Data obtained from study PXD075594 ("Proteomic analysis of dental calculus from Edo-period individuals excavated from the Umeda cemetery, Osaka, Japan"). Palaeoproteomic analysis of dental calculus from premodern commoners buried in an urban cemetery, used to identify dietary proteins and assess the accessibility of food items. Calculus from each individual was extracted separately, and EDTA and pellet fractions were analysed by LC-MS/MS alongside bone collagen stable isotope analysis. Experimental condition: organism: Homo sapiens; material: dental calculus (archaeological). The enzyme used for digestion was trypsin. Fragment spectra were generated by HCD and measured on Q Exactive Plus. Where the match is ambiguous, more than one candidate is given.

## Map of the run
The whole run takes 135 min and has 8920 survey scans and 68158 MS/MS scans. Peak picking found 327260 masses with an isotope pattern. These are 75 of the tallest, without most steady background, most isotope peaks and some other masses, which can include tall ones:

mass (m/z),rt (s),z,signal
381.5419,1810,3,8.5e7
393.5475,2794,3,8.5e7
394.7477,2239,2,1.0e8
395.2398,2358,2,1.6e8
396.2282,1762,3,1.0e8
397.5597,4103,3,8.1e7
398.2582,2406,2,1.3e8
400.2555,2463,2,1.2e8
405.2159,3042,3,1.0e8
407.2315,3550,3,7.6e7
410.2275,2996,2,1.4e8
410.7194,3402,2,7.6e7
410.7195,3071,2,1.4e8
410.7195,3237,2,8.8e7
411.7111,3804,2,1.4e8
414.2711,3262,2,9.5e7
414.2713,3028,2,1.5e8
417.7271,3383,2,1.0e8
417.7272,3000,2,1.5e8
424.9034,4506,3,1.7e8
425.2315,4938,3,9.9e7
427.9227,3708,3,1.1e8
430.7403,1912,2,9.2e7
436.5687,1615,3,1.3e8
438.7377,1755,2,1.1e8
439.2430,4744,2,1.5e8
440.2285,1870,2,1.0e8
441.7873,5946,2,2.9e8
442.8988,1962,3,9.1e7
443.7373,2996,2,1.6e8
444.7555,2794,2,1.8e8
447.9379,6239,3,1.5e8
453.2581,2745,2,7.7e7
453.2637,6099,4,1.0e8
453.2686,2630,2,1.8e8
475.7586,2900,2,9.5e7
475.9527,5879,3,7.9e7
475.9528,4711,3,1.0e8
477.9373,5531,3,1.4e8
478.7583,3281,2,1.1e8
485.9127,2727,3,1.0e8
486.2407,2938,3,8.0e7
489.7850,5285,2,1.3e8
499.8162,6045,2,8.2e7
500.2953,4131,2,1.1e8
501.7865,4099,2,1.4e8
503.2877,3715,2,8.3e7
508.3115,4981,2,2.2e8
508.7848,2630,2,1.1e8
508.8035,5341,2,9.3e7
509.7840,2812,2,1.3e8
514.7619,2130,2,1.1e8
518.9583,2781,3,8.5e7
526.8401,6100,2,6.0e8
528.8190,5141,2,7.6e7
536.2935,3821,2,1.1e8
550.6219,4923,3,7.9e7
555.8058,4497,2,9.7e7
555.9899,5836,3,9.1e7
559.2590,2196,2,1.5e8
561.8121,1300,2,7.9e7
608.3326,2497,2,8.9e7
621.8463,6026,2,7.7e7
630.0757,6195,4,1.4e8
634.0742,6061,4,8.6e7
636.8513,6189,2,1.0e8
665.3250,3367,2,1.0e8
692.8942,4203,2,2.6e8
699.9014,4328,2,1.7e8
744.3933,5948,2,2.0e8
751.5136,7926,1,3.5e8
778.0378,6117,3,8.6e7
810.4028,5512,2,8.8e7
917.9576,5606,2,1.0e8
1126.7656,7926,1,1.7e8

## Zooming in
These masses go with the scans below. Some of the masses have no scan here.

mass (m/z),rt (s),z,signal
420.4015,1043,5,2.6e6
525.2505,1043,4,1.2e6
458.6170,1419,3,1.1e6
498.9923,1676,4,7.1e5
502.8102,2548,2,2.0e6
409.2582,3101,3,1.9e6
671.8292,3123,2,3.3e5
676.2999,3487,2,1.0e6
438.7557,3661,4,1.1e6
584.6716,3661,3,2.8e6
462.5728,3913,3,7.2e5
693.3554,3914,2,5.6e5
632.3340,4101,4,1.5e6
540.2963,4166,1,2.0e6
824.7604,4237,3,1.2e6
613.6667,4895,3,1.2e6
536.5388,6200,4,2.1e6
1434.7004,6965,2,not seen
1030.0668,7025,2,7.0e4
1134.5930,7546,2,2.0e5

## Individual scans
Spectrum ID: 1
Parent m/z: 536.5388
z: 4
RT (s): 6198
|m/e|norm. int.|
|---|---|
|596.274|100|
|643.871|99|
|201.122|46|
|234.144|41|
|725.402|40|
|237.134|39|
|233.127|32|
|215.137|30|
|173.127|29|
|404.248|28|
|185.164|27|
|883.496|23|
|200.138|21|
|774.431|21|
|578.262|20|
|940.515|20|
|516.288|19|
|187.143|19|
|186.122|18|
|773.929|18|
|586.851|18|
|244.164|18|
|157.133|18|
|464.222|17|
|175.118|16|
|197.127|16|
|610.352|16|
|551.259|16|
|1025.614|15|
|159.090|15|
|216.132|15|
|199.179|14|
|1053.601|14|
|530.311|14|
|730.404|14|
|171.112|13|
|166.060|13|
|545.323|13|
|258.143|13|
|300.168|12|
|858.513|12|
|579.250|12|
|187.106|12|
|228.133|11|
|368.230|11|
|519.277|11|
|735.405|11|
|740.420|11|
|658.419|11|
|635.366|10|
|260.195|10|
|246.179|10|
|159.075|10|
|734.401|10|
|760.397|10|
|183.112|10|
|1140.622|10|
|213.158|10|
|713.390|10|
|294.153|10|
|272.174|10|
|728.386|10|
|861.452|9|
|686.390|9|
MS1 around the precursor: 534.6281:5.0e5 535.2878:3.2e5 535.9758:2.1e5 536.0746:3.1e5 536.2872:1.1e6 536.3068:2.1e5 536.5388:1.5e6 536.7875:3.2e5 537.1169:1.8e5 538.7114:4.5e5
Matched peaks: b_6+ 596.274 | y_12++ 643.871 | internal LS 201.122 | y_2+ 234.144 | y_13++ 725.402 | b_2+ 237.134 | internal TL 215.137 | internal LS-CO 173.127 | y_4+ 404.248 | internal IV-CO 185.164 | internal NI-CO 200.138 | y_14++ 13C 774.431 | b_6-H2O+ 578.262 | y_14+++ 516.288 | internal TL-CO 187.143 | y_14++ 773.929 | y_11++ 586.851 | b_5-H2O+ 464.222 | internal TL-H2O 197.127 | y_2-H2O+ 216.132 | y_10++ 530.311 | internal GL 171.112 | internal GLS 258.143 | b_6-NH3+ 579.250 | internal NI 228.133 | y_5+ 519.277 | y_12-NH3++ 635.366 | internal LS-H2O 183.112 | internal IV 213.158 | b_3+ 294.153
Top hit: VHGSTNPYNIVRATLDGLSK at M+1 (0.99)

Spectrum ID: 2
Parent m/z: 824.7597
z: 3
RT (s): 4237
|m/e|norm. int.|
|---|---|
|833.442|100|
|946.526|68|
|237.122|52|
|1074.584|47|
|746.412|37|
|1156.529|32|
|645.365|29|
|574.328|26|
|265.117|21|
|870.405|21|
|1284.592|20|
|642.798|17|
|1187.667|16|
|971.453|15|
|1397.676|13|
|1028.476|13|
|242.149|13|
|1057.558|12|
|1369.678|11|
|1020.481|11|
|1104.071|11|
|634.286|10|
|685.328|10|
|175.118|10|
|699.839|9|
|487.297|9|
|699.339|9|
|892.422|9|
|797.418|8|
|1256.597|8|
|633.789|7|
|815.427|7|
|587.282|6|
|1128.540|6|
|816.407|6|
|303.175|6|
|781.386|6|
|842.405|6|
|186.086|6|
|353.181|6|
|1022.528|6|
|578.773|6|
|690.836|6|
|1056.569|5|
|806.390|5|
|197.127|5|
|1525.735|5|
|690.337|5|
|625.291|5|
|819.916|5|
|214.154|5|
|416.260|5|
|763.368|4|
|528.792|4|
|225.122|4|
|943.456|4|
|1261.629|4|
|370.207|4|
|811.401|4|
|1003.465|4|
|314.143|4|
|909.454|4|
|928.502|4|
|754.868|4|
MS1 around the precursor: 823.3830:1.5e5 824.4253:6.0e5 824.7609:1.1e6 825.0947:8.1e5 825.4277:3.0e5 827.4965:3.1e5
Matched peaks: y_8+ 833.442 | y_9+ 946.526 | a_2+ 237.122 | y_10+ 1074.584 | y_7+ 746.412 | b_10+ 1156.529 | y_6+ 645.365 | y_5+ 574.328 | b_2+ 265.117 | b_7+ 870.405 | b_11+ 1284.592 | b_11++ 642.798 | y_11+ 1187.667 | b_8+ 971.453 | b_12+ 1397.676 | b_9+ 1028.476 | internal QL 242.149 | y_10-NH3+ 1057.558 | a_12+ 1369.678 | y_20++ 1104.071 | b_11-NH3++ 634.286 | b_5+ 685.328 | y_1+ 175.118 | b_12++ 13C 699.839 | y_4+ 487.297 | b_12++ 699.339 | a_11+ 1256.597 | b_11-H2O++ 633.789 | y_8-H2O+ 815.427 | a_10+ 1128.540 | y_8-NH3+ 816.407 | y_2+ 303.175 | a_7+ 842.405 | internal GQ 186.086 | b_10++ 578.773 | b_12-H2O++ 13C 690.836 | y_10-H2O+ 1056.569 | b_13+ 1525.735 | b_12-H2O++ 690.337 | b_14++ 819.916 | internal QL-CO 214.154 | y_3+ 416.260 | b_13++ 763.368 | y_10-H2O++ 528.792 | a_8+ 943.456 | internal QQL 370.207 | b_14-NH3++ 811.401 | internal GQQ 314.143
Top hit: TYYTRGQTGQQLQLSTASALQR at M+1 (0.99)

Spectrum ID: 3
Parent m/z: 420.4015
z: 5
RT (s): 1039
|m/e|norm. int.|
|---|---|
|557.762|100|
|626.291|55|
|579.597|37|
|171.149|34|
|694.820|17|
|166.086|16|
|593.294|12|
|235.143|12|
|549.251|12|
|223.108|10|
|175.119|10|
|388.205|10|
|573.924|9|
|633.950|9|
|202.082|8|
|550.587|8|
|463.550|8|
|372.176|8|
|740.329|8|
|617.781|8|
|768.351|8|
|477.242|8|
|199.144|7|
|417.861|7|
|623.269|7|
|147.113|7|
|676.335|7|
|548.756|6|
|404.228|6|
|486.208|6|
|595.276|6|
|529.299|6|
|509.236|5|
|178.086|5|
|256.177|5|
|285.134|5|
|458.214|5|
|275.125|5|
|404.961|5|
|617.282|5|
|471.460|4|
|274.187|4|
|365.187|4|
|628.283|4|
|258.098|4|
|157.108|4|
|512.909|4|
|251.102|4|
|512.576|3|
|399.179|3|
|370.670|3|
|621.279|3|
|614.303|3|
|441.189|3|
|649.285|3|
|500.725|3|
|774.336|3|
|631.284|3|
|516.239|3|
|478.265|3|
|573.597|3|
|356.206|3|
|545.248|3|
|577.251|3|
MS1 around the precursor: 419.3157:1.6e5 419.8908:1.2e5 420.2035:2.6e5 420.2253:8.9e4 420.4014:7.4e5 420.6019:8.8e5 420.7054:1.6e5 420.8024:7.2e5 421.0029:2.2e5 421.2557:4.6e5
Matched peaks: y_10++ 557.762 | y_11++ 626.291 | y_15+++ 579.597 | a_2+ 171.149 | y_12++ 694.820 | y_10-NH3++ 549.251 | internal YS-CO 223.108 | y_1+ 175.119 | y_16+++ 633.950 | internal SN 202.082 | y_14+++ 550.587 | y_12+++ 463.550 | y_10+++ 372.176 | y_11-NH3++ 617.781 | y_13++ 768.351 | y_5+ 477.242 | b_2+ 199.144 | y_11+++ 417.861 | y_10-H2O++ 548.756 | internal SNFH 486.208 | y_9++ 509.236 | internal FH 285.134 | internal HH 275.125 | y_11-H2O++ 617.282 | y_1-H2O+ 157.108 | y_13+++ 13C 512.909 | internal YS 251.102 | y_13+++ 512.576 | internal NFH 399.179 | y_6+ 614.303 | y_9-NH3++ 500.725 | y_7+ 774.336
Top hit: VVYSNFHHPSRC[Carbamidomethyl]HGSSAR (0.99)

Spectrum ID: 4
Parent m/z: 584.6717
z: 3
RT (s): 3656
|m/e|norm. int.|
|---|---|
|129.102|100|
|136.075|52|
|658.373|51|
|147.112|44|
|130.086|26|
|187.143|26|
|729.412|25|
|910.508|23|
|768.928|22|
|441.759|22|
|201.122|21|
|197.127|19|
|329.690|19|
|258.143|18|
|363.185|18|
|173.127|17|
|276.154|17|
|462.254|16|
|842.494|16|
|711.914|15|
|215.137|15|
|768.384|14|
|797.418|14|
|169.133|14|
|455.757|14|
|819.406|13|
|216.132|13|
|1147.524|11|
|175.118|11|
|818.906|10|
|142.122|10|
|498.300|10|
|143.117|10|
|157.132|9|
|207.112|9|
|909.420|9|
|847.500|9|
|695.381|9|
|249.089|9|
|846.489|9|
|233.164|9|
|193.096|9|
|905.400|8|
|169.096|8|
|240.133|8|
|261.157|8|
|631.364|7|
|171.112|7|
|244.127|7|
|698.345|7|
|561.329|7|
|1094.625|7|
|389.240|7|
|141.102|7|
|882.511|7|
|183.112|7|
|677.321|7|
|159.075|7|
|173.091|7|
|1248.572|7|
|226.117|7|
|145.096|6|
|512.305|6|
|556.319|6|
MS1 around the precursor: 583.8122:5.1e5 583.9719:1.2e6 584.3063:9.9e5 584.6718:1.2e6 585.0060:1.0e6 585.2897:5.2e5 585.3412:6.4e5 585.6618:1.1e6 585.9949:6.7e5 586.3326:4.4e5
Matched peaks: y_1-H2O+ 129.102 | y_6+ 658.373 | y_1+ 147.112 | y_1-NH3+ 130.086 | y_7+ 729.412 | b_8+ 910.508 | y_14++ 768.928 | internal PV 197.127 | y_6++ 329.690 | y_2-H2O+ 258.143 | y_3+ 363.185 | y_2+ 276.154 | y_4+ 462.254 | y_8+ 842.494 | y_13++ 711.914 | b_7+ 797.418 | internal PV-CO 169.133 | b_8++ 455.757 | b_2+ 216.132 | internal AP 169.096 | b_6+ 698.345 | y_5+ 561.329 | b_10+ 1094.625 | internal AP-CO 141.102 | a_8+ 882.511 | y_3-H2O++ 173.091 | b_9++ 512.305
Top hit: SKNPRDVIIAPVVSEK (0.99)

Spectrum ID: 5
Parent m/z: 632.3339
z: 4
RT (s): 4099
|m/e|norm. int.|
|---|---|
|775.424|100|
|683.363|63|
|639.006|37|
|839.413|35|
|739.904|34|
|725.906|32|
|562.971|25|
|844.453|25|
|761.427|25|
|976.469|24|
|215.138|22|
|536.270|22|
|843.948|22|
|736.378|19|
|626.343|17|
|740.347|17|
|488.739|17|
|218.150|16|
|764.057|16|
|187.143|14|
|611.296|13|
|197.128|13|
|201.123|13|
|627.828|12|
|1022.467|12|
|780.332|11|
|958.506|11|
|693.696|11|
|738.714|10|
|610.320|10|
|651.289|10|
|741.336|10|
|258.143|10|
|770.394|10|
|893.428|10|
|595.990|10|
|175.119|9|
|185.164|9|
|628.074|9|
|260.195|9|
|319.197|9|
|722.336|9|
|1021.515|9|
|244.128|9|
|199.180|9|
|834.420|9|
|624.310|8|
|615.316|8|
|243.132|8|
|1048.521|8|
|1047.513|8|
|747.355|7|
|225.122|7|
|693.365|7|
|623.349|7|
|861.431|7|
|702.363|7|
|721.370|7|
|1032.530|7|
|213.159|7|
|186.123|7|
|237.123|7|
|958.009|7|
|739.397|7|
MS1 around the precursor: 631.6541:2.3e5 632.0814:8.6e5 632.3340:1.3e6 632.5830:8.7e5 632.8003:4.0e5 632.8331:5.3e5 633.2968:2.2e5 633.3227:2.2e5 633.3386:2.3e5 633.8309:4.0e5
Matched peaks: b_14++ 775.424 | b_12++ 683.363 | b_17+++ 639.006 | y_7+ 839.413 | b_13++ 739.904 | b_15+++ 562.971 | b_15++ 13C 844.453 | y_8+ 976.469 | internal IT 215.138 | b_15++ 843.948 | b_19+++ 736.378 | b_11++ 626.343 | y_6+ 740.347 | y_8++ 488.739 | y_2+ 218.150 | internal IT-CO 187.143 | y_5+ 611.296 | internal IT-H2O 197.128 | y_2-NH3+ 201.123 | precursor-NH3++++ 627.828 | b_17++ 13C 958.506 | b_18+++ 13C 693.696 | b_16+++ 595.990 | precursor-NH3++++ 13C 628.074 | y_3+ 319.197 | y_6-H2O+ 722.336 | y_9+ 13C 1048.521 | y_9+ 1047.513 | b_18+++ 693.365 | b_17++ 958.009
Top hit: APEERQRGITINIAHVEYETAK at M+1 (0.90)

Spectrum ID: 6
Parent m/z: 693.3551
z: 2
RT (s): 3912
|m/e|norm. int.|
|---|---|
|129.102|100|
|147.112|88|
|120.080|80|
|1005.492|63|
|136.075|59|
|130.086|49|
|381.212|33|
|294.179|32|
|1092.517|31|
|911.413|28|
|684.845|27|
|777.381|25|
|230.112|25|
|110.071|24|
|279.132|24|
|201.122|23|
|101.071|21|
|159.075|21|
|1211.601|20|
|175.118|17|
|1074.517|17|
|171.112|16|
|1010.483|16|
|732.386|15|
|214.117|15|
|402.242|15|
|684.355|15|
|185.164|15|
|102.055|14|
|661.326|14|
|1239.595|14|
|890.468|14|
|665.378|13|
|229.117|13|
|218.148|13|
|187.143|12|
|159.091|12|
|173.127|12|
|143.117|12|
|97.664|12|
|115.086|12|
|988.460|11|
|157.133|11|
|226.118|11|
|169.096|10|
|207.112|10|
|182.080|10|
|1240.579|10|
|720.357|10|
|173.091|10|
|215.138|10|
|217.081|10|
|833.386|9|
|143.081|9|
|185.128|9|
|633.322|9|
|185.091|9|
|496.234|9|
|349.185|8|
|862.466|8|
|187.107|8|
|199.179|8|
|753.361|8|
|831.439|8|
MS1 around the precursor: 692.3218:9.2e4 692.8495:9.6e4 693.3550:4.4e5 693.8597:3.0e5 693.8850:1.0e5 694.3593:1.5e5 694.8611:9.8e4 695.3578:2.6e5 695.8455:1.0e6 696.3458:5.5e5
Matched peaks: y_1-H2O+ 129.102 | y_1+ 147.112 | imm F 120.080 | b_9+ 1005.492 | imm Y 136.075 | y_1-NH3+ 130.086 | y_3+ 381.212 | y_2+ 294.179 | b_10+ 1092.517 | precursor-NH3++ 684.845 | b_7+ 777.381 | internal LD-CO 201.122 | y_11-H2O+ 1211.601 | b_10-H2O+ 1074.517 | internal GL 171.112 | precursor-H2O++ 684.355 | imm E 102.055 | b_11+ 1239.595 | b_8+ 890.468 | internal LD 229.117 | internal GL-CO 143.117 | b_9-NH3+ 988.460 | b_6+ 720.357 | b_5+ 633.322 | y_4+ 496.234 | a_8+ 862.466 | y_7+ 753.361
Top hit: RIEAYSGLDSFK (0.99)

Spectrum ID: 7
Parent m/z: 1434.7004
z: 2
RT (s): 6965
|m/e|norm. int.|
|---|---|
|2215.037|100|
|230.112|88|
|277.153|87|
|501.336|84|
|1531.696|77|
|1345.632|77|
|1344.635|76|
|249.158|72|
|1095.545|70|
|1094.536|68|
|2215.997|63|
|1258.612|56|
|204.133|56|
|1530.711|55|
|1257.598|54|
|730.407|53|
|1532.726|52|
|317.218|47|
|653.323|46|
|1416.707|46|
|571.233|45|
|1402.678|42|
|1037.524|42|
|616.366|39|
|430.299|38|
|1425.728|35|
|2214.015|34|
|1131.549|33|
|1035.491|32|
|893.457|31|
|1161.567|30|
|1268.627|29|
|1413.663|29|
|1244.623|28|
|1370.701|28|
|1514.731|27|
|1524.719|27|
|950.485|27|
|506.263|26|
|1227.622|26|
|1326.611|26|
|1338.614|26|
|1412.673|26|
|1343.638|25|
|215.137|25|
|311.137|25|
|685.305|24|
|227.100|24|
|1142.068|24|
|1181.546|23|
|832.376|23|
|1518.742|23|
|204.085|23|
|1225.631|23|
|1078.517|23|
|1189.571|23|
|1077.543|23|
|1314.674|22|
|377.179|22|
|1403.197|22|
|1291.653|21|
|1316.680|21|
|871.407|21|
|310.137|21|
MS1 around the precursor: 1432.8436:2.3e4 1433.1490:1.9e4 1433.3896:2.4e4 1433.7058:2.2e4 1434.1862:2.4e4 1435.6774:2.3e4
Matched peaks: y_21+ 13C 2215.037 | b_2+ 277.153 | y_5+ 501.336 | y_14+ 13C 1345.632 | y_14+ 1344.635 | a_2+ 249.158 | y_12+ 13C 1095.545 | y_12+ 1094.536 | y_13+ 13C 1258.612 | y_2+ 204.133 | y_15+ 1530.711 | y_13+ 1257.598 | y_8+ 730.407 | y_3+ 317.218 | b_5+ 653.323 | internal PETNE 571.233 | y_11+ 1037.524 | y_6+ 616.366 | y_4+ 430.299 | y_21+ 2214.015 | y_9+ 893.457 | y_10+ 950.485 | b_4+ 506.263 | y_14-H2O+ 1326.611 | y_25-NH3++ 1343.638 | internal TQF 377.179
Top hit: YITQFPETNEIWSYGSGYGGN[Deamidated]ALLGK at M+2 (0.90)

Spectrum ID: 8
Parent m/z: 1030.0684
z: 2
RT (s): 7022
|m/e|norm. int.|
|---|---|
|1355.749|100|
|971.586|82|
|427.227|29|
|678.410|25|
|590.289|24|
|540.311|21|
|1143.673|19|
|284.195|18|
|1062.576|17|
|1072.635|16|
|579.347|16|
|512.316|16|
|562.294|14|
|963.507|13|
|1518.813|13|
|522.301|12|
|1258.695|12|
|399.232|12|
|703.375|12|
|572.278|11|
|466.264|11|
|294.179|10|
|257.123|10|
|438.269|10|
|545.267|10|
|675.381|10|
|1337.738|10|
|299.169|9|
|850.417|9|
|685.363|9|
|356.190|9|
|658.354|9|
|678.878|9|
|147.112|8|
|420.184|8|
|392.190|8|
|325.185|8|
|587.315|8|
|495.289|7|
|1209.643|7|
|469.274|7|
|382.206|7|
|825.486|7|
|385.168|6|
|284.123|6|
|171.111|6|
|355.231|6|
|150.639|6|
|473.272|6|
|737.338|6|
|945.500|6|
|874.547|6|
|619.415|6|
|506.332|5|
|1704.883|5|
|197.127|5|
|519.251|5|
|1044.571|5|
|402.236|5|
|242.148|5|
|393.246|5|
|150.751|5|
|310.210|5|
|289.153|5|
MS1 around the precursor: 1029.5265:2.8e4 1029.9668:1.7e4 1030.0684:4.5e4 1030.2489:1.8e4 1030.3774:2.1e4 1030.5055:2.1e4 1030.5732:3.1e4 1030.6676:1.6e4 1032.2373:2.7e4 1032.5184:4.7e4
Matched peaks: y_13+ 1355.749 | y_9+ 971.586 | b_7+ 540.311 | y_11+ 1143.673 | b_3+ 284.195 | y_10+ 1072.635 | internal PPSALL 579.347 | a_7+ 512.316 | y_14+ 1518.813 | b_7-H2O+ 522.301 | y_12+ 1258.695 | b_8+ 703.375 | internal PPSAL 466.264 | y_2+ 294.179 | internal AGGA 257.123 | a_8+ 675.381 | y_13-H2O+ 1337.738 | internal IAGG 299.169 | b_8-H2O+ 685.363 | y_1+ 147.112 | b_6+ 469.274 | internal PDAT 385.168 | internal PDA 284.123 | b_2+ 171.111 | b_4+ 355.231 | y_5+ 619.415 | y_4+ 506.332 | internal IAG 242.148 | y_3+ 393.246
Top hit: GLIAGGAYPDATPPSALLVFK at M+1 (0.99)

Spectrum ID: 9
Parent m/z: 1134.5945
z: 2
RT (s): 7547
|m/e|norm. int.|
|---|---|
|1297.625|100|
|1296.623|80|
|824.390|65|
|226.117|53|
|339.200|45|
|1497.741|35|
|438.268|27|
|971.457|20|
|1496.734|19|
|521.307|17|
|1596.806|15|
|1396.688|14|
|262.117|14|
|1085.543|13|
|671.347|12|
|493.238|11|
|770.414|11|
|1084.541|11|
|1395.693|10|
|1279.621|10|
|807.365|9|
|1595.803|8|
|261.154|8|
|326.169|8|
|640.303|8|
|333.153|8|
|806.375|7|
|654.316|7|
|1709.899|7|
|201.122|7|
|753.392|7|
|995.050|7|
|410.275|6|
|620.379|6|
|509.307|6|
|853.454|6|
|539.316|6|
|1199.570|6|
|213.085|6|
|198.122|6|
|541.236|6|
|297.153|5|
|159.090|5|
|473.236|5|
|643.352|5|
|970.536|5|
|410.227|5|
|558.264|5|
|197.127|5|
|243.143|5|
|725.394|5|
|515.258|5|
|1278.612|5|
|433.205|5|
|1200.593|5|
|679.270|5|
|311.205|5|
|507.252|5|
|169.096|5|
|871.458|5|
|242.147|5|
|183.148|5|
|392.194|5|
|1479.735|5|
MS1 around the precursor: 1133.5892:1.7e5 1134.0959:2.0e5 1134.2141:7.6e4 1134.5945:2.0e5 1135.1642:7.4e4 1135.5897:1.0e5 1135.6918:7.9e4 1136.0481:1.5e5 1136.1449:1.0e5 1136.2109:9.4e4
Matched peaks: y_11+ 13C 1297.625 | y_11+ 1296.623 | y_7+ 824.390 | internal PQ 226.117 | internal PQL 339.200 | y_13+ 13C 1497.741 | internal PQLV 438.268 | y_8+ 971.457 | y_13+ 1496.734 | y_14+ 13C 1596.806 | y_12+ 13C 1396.688 | b_2+ 262.117 | y_9+ 13C 1085.543 | b_6+ 671.347 | y_4+ 493.238 | b_7+ 770.414 | y_9+ 1084.541 | y_12+ 1395.693 | y_11-H2O+ 13C 1279.621 | y_7-NH3+ 807.365 | y_14+ 1595.803 | y_2+ 261.154 | internal PDI 326.169 | y_5+ 640.303 | b_3+ 333.153 | y_7-H2O+ 806.375 | b_6-NH3+ 654.316 | internal VT 201.122 | b_7-NH3+ 753.392 | b_8-H2O+ 853.454 | internal PQLVT 539.316 | y_10+ 1199.570 | internal PD 213.085 | internal PQ-CO 198.122 | b_5-NH3+ 541.236 | internal APQ 297.153 | internal PDIF 473.236 | a_6+ 643.352 | b_9+ 970.536 | b_5+ 558.264 | internal VP 197.127 | y_2-H2O+ 243.143 | y_11-H2O+ 1278.612 | internal PSFT 433.205 | internal AP 169.096 | b_8+ 871.458 | internal QL 242.147 | y_3+ 392.194
Top hit: FNAPQLVTVPDIFPSFTMNK at M+2 (0.90)

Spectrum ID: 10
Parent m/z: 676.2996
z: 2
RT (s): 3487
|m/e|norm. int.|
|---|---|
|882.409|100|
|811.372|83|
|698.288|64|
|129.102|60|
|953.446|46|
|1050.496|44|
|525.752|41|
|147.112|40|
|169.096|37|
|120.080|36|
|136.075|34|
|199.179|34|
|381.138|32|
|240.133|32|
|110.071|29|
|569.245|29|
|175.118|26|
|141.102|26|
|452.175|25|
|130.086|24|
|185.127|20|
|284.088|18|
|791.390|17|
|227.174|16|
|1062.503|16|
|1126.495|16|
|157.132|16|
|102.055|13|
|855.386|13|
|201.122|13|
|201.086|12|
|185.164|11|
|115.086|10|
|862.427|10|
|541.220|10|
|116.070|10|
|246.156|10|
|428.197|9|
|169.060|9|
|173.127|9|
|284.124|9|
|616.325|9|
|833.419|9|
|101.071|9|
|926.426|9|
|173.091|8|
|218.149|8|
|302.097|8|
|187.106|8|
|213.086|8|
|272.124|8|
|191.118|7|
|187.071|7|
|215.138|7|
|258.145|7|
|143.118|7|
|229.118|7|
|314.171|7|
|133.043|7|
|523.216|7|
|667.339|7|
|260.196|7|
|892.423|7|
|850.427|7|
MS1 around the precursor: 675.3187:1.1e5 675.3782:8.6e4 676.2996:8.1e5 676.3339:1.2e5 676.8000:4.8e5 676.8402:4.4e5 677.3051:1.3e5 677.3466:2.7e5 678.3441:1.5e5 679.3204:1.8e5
Matched peaks: y_7+ 882.409 | y_6+ 811.372 | y_5+ 698.288 | y_8+ 953.446 | y_9+ 1050.496 | y_9++ 525.752 | internal PA 169.096 | imm Y 136.075 | b_4-H2O+ 381.138 | internal PAA 240.133 | y_4+ 569.245 | y_1+ 175.118 | internal PA-CO 141.102 | b_5-H2O+ 452.175 | internal AL 185.127 | b_3-H2O+ 284.088 | internal AL-CO 157.132 | a_1+ 102.055 | b_6+ 541.220 | y_2+ 246.156 | b_2-H2O+ 169.060 | internal DPA 284.124 | b_3+ 302.097 | internal DP 213.086 | b_2+ 187.071 | internal ALE 314.171 | imm C(cam) 133.043 | b_6-H2O+ 523.216
Top hit: EGDPAALEC[Carbamidomethyl]YAR (0.99)

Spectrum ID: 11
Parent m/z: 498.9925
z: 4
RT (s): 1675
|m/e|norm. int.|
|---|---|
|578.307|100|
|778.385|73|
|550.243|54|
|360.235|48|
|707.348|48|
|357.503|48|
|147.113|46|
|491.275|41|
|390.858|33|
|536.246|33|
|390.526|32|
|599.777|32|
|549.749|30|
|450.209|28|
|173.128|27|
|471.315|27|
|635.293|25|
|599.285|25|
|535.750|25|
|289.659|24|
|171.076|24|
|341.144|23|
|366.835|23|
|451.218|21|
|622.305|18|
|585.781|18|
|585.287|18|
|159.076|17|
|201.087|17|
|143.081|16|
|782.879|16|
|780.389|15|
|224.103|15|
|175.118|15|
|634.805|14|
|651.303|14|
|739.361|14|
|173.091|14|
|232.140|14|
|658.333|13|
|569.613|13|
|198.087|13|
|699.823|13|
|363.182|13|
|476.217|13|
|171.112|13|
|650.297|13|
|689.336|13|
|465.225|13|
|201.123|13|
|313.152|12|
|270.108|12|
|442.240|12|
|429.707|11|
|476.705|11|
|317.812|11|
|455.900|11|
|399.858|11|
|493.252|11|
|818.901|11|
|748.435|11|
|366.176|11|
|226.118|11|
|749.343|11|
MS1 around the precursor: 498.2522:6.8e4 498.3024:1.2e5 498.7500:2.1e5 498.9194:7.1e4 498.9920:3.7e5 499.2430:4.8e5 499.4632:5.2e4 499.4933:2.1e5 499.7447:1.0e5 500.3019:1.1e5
Matched peaks: y_5+ 578.307 | y_7+ 778.385 | b_10-NH3++ 550.243 | y_3+ 360.235 | y_6+ 707.348 | y_1+ 147.113 | y_4+ 491.275 | b_11-NH3++ 599.777 | b_10-H2O++ 549.749 | b_7-H2O+ 635.293 | b_11-H2O++ 599.285 | y_5++ 289.659 | b_4-NH3+ 341.144 | y_17+++ 622.305 | internal SA 159.076 | internal AE 201.087 | internal AA 143.081 | y_13++ 782.879 | b_12-H2O++ 634.805 | y_12++ 739.361 | internal AE-CO 173.091 | y_15+++ 569.613 | b_2-H2O+ 198.087 | b_13-NH3++ 699.823 | b_9-H2O++ 476.217 | internal VA 171.112 | y_6-H2O+ 689.336 | b_3-NH3+ 270.108 | b_9-NH3++ 476.705
Top hit: QSAAASHRC[Carbamidomethyl]FVAESMGRK (0.99)

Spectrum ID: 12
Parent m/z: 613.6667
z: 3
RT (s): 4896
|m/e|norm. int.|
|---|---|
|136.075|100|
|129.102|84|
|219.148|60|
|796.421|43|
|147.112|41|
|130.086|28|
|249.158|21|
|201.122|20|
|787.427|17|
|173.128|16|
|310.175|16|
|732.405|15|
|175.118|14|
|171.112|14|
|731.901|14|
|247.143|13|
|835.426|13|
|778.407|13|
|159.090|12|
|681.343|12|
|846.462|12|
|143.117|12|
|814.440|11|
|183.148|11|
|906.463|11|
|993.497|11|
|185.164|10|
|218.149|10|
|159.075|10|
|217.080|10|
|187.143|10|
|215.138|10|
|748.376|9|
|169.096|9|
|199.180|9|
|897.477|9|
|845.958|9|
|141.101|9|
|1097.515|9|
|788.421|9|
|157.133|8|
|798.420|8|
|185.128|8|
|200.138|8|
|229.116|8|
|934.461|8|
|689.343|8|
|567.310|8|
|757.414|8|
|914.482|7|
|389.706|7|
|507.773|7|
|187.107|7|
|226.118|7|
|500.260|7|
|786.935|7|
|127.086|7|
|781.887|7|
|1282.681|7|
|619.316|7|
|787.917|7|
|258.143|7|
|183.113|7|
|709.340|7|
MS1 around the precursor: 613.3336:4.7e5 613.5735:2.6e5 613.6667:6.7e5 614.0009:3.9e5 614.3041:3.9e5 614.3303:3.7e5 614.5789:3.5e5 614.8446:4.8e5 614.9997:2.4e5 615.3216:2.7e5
Matched peaks: imm Y 136.075 | y_1-H2O+ 129.102 | a_2+ 219.148 | y_15++ 796.421 | y_1+ 147.112 | y_1-NH3+ 130.086 | internal LS 201.122 | internal LS-CO 173.128 | y_2+ 310.175 | b_6+ 732.405 | internal GL 171.112 | y_14++ 731.901 | b_2+ 247.143 | y_8+ 835.426 | y_7+ 778.407 | y_16++ 13C 846.462 | internal GL-CO 143.117 | y_9+ 906.463 | y_10+ 993.497 | internal SA 159.075 | internal ES 217.080 | y_16++ 845.958 | internal VE 229.116 | y_5+ 567.310 | y_7++ 389.706 | internal AGP 226.118 | b_5+ 619.316 | internal SGL 258.143 | internal LS-H2O 183.113
Top hit: FVESRLLSAGPNSGLYK at M+1 (0.99)

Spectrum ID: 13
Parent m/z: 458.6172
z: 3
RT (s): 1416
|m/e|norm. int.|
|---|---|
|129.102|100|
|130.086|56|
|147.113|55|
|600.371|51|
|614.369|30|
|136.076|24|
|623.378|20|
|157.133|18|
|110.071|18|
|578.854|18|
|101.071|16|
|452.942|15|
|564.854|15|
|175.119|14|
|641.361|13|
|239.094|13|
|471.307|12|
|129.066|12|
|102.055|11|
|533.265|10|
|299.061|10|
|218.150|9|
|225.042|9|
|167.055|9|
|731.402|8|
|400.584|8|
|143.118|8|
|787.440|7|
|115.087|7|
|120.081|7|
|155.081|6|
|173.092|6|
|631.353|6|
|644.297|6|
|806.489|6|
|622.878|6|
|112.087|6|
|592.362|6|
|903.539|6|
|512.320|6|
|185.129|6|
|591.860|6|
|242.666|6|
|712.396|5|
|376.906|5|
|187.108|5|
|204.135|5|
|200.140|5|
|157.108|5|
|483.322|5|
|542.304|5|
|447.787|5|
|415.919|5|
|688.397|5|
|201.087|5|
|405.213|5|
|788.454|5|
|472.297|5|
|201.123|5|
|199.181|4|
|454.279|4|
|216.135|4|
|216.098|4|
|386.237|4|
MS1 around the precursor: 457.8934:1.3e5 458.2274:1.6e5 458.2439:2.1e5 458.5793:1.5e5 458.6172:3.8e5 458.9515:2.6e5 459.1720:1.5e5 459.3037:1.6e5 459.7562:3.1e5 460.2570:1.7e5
Matched peaks: y_1-H2O+ 129.102 | y_1-NH3+ 130.086 | y_1+ 147.113 | y_11-H2O++ 600.371 | b_11++ 614.369 | imm Y 136.076 | b_10++ 578.854 | precursor-NH3+++ 452.942 | b_4+ 471.307 | y_2+ 218.150 | b_2-NH3++ 120.081 | y_7+ 806.489 | imm R-NH3 112.087 | y_8+ 903.539 | y_2-H2O+ 200.140 | b_8++ 447.787 | y_2-NH3+ 201.123 | b_4-NH3+ 454.279
Top hit: RVSKPGLRVYAK (0.90)

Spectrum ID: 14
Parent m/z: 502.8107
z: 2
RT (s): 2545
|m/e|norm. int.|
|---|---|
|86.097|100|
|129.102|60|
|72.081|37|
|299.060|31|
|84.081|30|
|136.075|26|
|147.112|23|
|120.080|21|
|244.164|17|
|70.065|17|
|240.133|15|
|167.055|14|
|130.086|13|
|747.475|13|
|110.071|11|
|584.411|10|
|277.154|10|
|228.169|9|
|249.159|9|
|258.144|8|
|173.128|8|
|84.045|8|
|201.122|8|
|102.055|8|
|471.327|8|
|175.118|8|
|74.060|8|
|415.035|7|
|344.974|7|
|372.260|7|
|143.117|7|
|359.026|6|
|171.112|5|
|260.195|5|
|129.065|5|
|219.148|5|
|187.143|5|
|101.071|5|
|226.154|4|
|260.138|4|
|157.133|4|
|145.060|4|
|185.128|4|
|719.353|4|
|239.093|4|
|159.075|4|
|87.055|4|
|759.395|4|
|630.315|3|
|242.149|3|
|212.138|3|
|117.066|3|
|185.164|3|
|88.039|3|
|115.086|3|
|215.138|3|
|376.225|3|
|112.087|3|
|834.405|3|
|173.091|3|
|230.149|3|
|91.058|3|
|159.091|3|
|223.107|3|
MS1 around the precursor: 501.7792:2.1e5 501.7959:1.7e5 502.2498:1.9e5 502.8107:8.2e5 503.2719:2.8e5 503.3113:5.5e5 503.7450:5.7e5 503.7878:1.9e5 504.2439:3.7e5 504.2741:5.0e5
Matched peaks: imm L/I 86.097 | y_1-H2O+ 129.102 | imm V 72.081 | imm K-NH3 84.081 | imm Y 136.075 | y_1+ 147.112 | y_2+ 244.164 | imm P 70.065 | b_3-H2O+ 240.133 | y_1-NH3+ 130.086 | y_6+ 747.475 | y_5+ 584.411 | internal IY 277.154 | internal VK 228.169 | internal IY-CO 249.159 | b_3+ 258.144 | internal SI-CO 173.128 | internal SI 201.122 | y_4+ 471.327 | y_3+ 372.260 | y_2-H2O+ 226.154 | b_2+ 145.060 | a_2+ 117.066 | internal YIV 376.225 | a_3+ 230.149
Top hit: GSIYIVKPK (0.99)

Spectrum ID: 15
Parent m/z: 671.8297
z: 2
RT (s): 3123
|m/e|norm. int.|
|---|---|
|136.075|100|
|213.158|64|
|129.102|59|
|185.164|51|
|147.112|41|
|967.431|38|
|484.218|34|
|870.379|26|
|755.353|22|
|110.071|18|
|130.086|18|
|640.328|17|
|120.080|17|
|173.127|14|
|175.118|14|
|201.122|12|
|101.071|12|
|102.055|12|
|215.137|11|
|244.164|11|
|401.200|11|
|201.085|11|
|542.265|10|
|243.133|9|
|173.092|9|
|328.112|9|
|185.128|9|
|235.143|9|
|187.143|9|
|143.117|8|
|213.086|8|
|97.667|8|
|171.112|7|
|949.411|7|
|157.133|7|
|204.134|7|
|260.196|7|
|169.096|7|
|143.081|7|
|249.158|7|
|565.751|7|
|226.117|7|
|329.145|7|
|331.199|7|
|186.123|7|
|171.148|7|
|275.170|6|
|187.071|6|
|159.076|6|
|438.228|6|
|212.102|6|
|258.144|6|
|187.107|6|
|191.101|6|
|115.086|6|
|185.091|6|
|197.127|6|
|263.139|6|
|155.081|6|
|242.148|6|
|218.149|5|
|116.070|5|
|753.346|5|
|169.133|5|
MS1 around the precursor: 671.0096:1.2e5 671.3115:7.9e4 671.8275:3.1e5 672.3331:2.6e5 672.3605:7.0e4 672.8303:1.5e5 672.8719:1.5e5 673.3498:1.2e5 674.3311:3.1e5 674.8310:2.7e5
Matched peaks: imm Y 136.075 | b_2+ 213.158 | y_1-H2O+ 129.102 | a_2+ 185.164 | y_1+ 147.112 | y_9+ 967.431 | y_9++ 484.218 | y_8+ 870.379 | y_7+ 755.353 | y_1-NH3+ 130.086 | y_6+ 640.328 | internal PN[Deamidated]D 328.112 | internal PN[Deamidated] 213.086 | y_2+ 204.134 | y_10++ 565.751 | y_2-H2O+ 186.123 | y_3+ 275.170 | y_4+ 438.228 | y_3-NH3+ 258.144 | y_2-NH3+ 187.107 | internal PN[Deamidated]-CO 185.091
Top hit: VLYPN[Deamidated]DTTYAGK (0.99)

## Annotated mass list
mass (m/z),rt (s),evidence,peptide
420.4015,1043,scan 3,VVYSNFHHPSRC[Carbamidomethyl]HGSSAR
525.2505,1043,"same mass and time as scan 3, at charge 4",VVYSNFHHPSRC[Carbamidomethyl]HGSSAR
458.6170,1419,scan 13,RVSKPGLRVYAK
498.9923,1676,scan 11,QSAAASHRC[Carbamidomethyl]FVAESMGRK
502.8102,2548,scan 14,GSIYIVKPK
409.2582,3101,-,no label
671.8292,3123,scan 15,VLYPN[Deamidated]DTTYAGK
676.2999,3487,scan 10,EGDPAALEC[Carbamidomethyl]YAR
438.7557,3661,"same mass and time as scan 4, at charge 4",SKNPRDVIIAPVVSEK
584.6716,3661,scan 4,SKNPRDVIIAPVVSEK
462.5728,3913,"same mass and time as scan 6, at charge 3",RIEAYSGLDSFK
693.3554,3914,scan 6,RIEAYSGLDSFK
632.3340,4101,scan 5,APEERQRGITINIAHVEYETAK at M+1
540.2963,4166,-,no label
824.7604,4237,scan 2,TYYTRGQTGQQLQLSTASALQR at M+1
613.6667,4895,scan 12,FVESRLLSAGPNSGLYK at M+1
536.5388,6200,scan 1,VHGSTNPYNIVRATLDGLSK at M+1
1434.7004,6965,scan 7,YITQFPETNEIWSYGSGYGGN[Deamidated]ALLGK at M+2
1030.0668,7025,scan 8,GLIAGGAYPDATPPSALLVFK at M+1
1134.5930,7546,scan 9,FNAPQLVTVPDIFPSFTMNK at M+2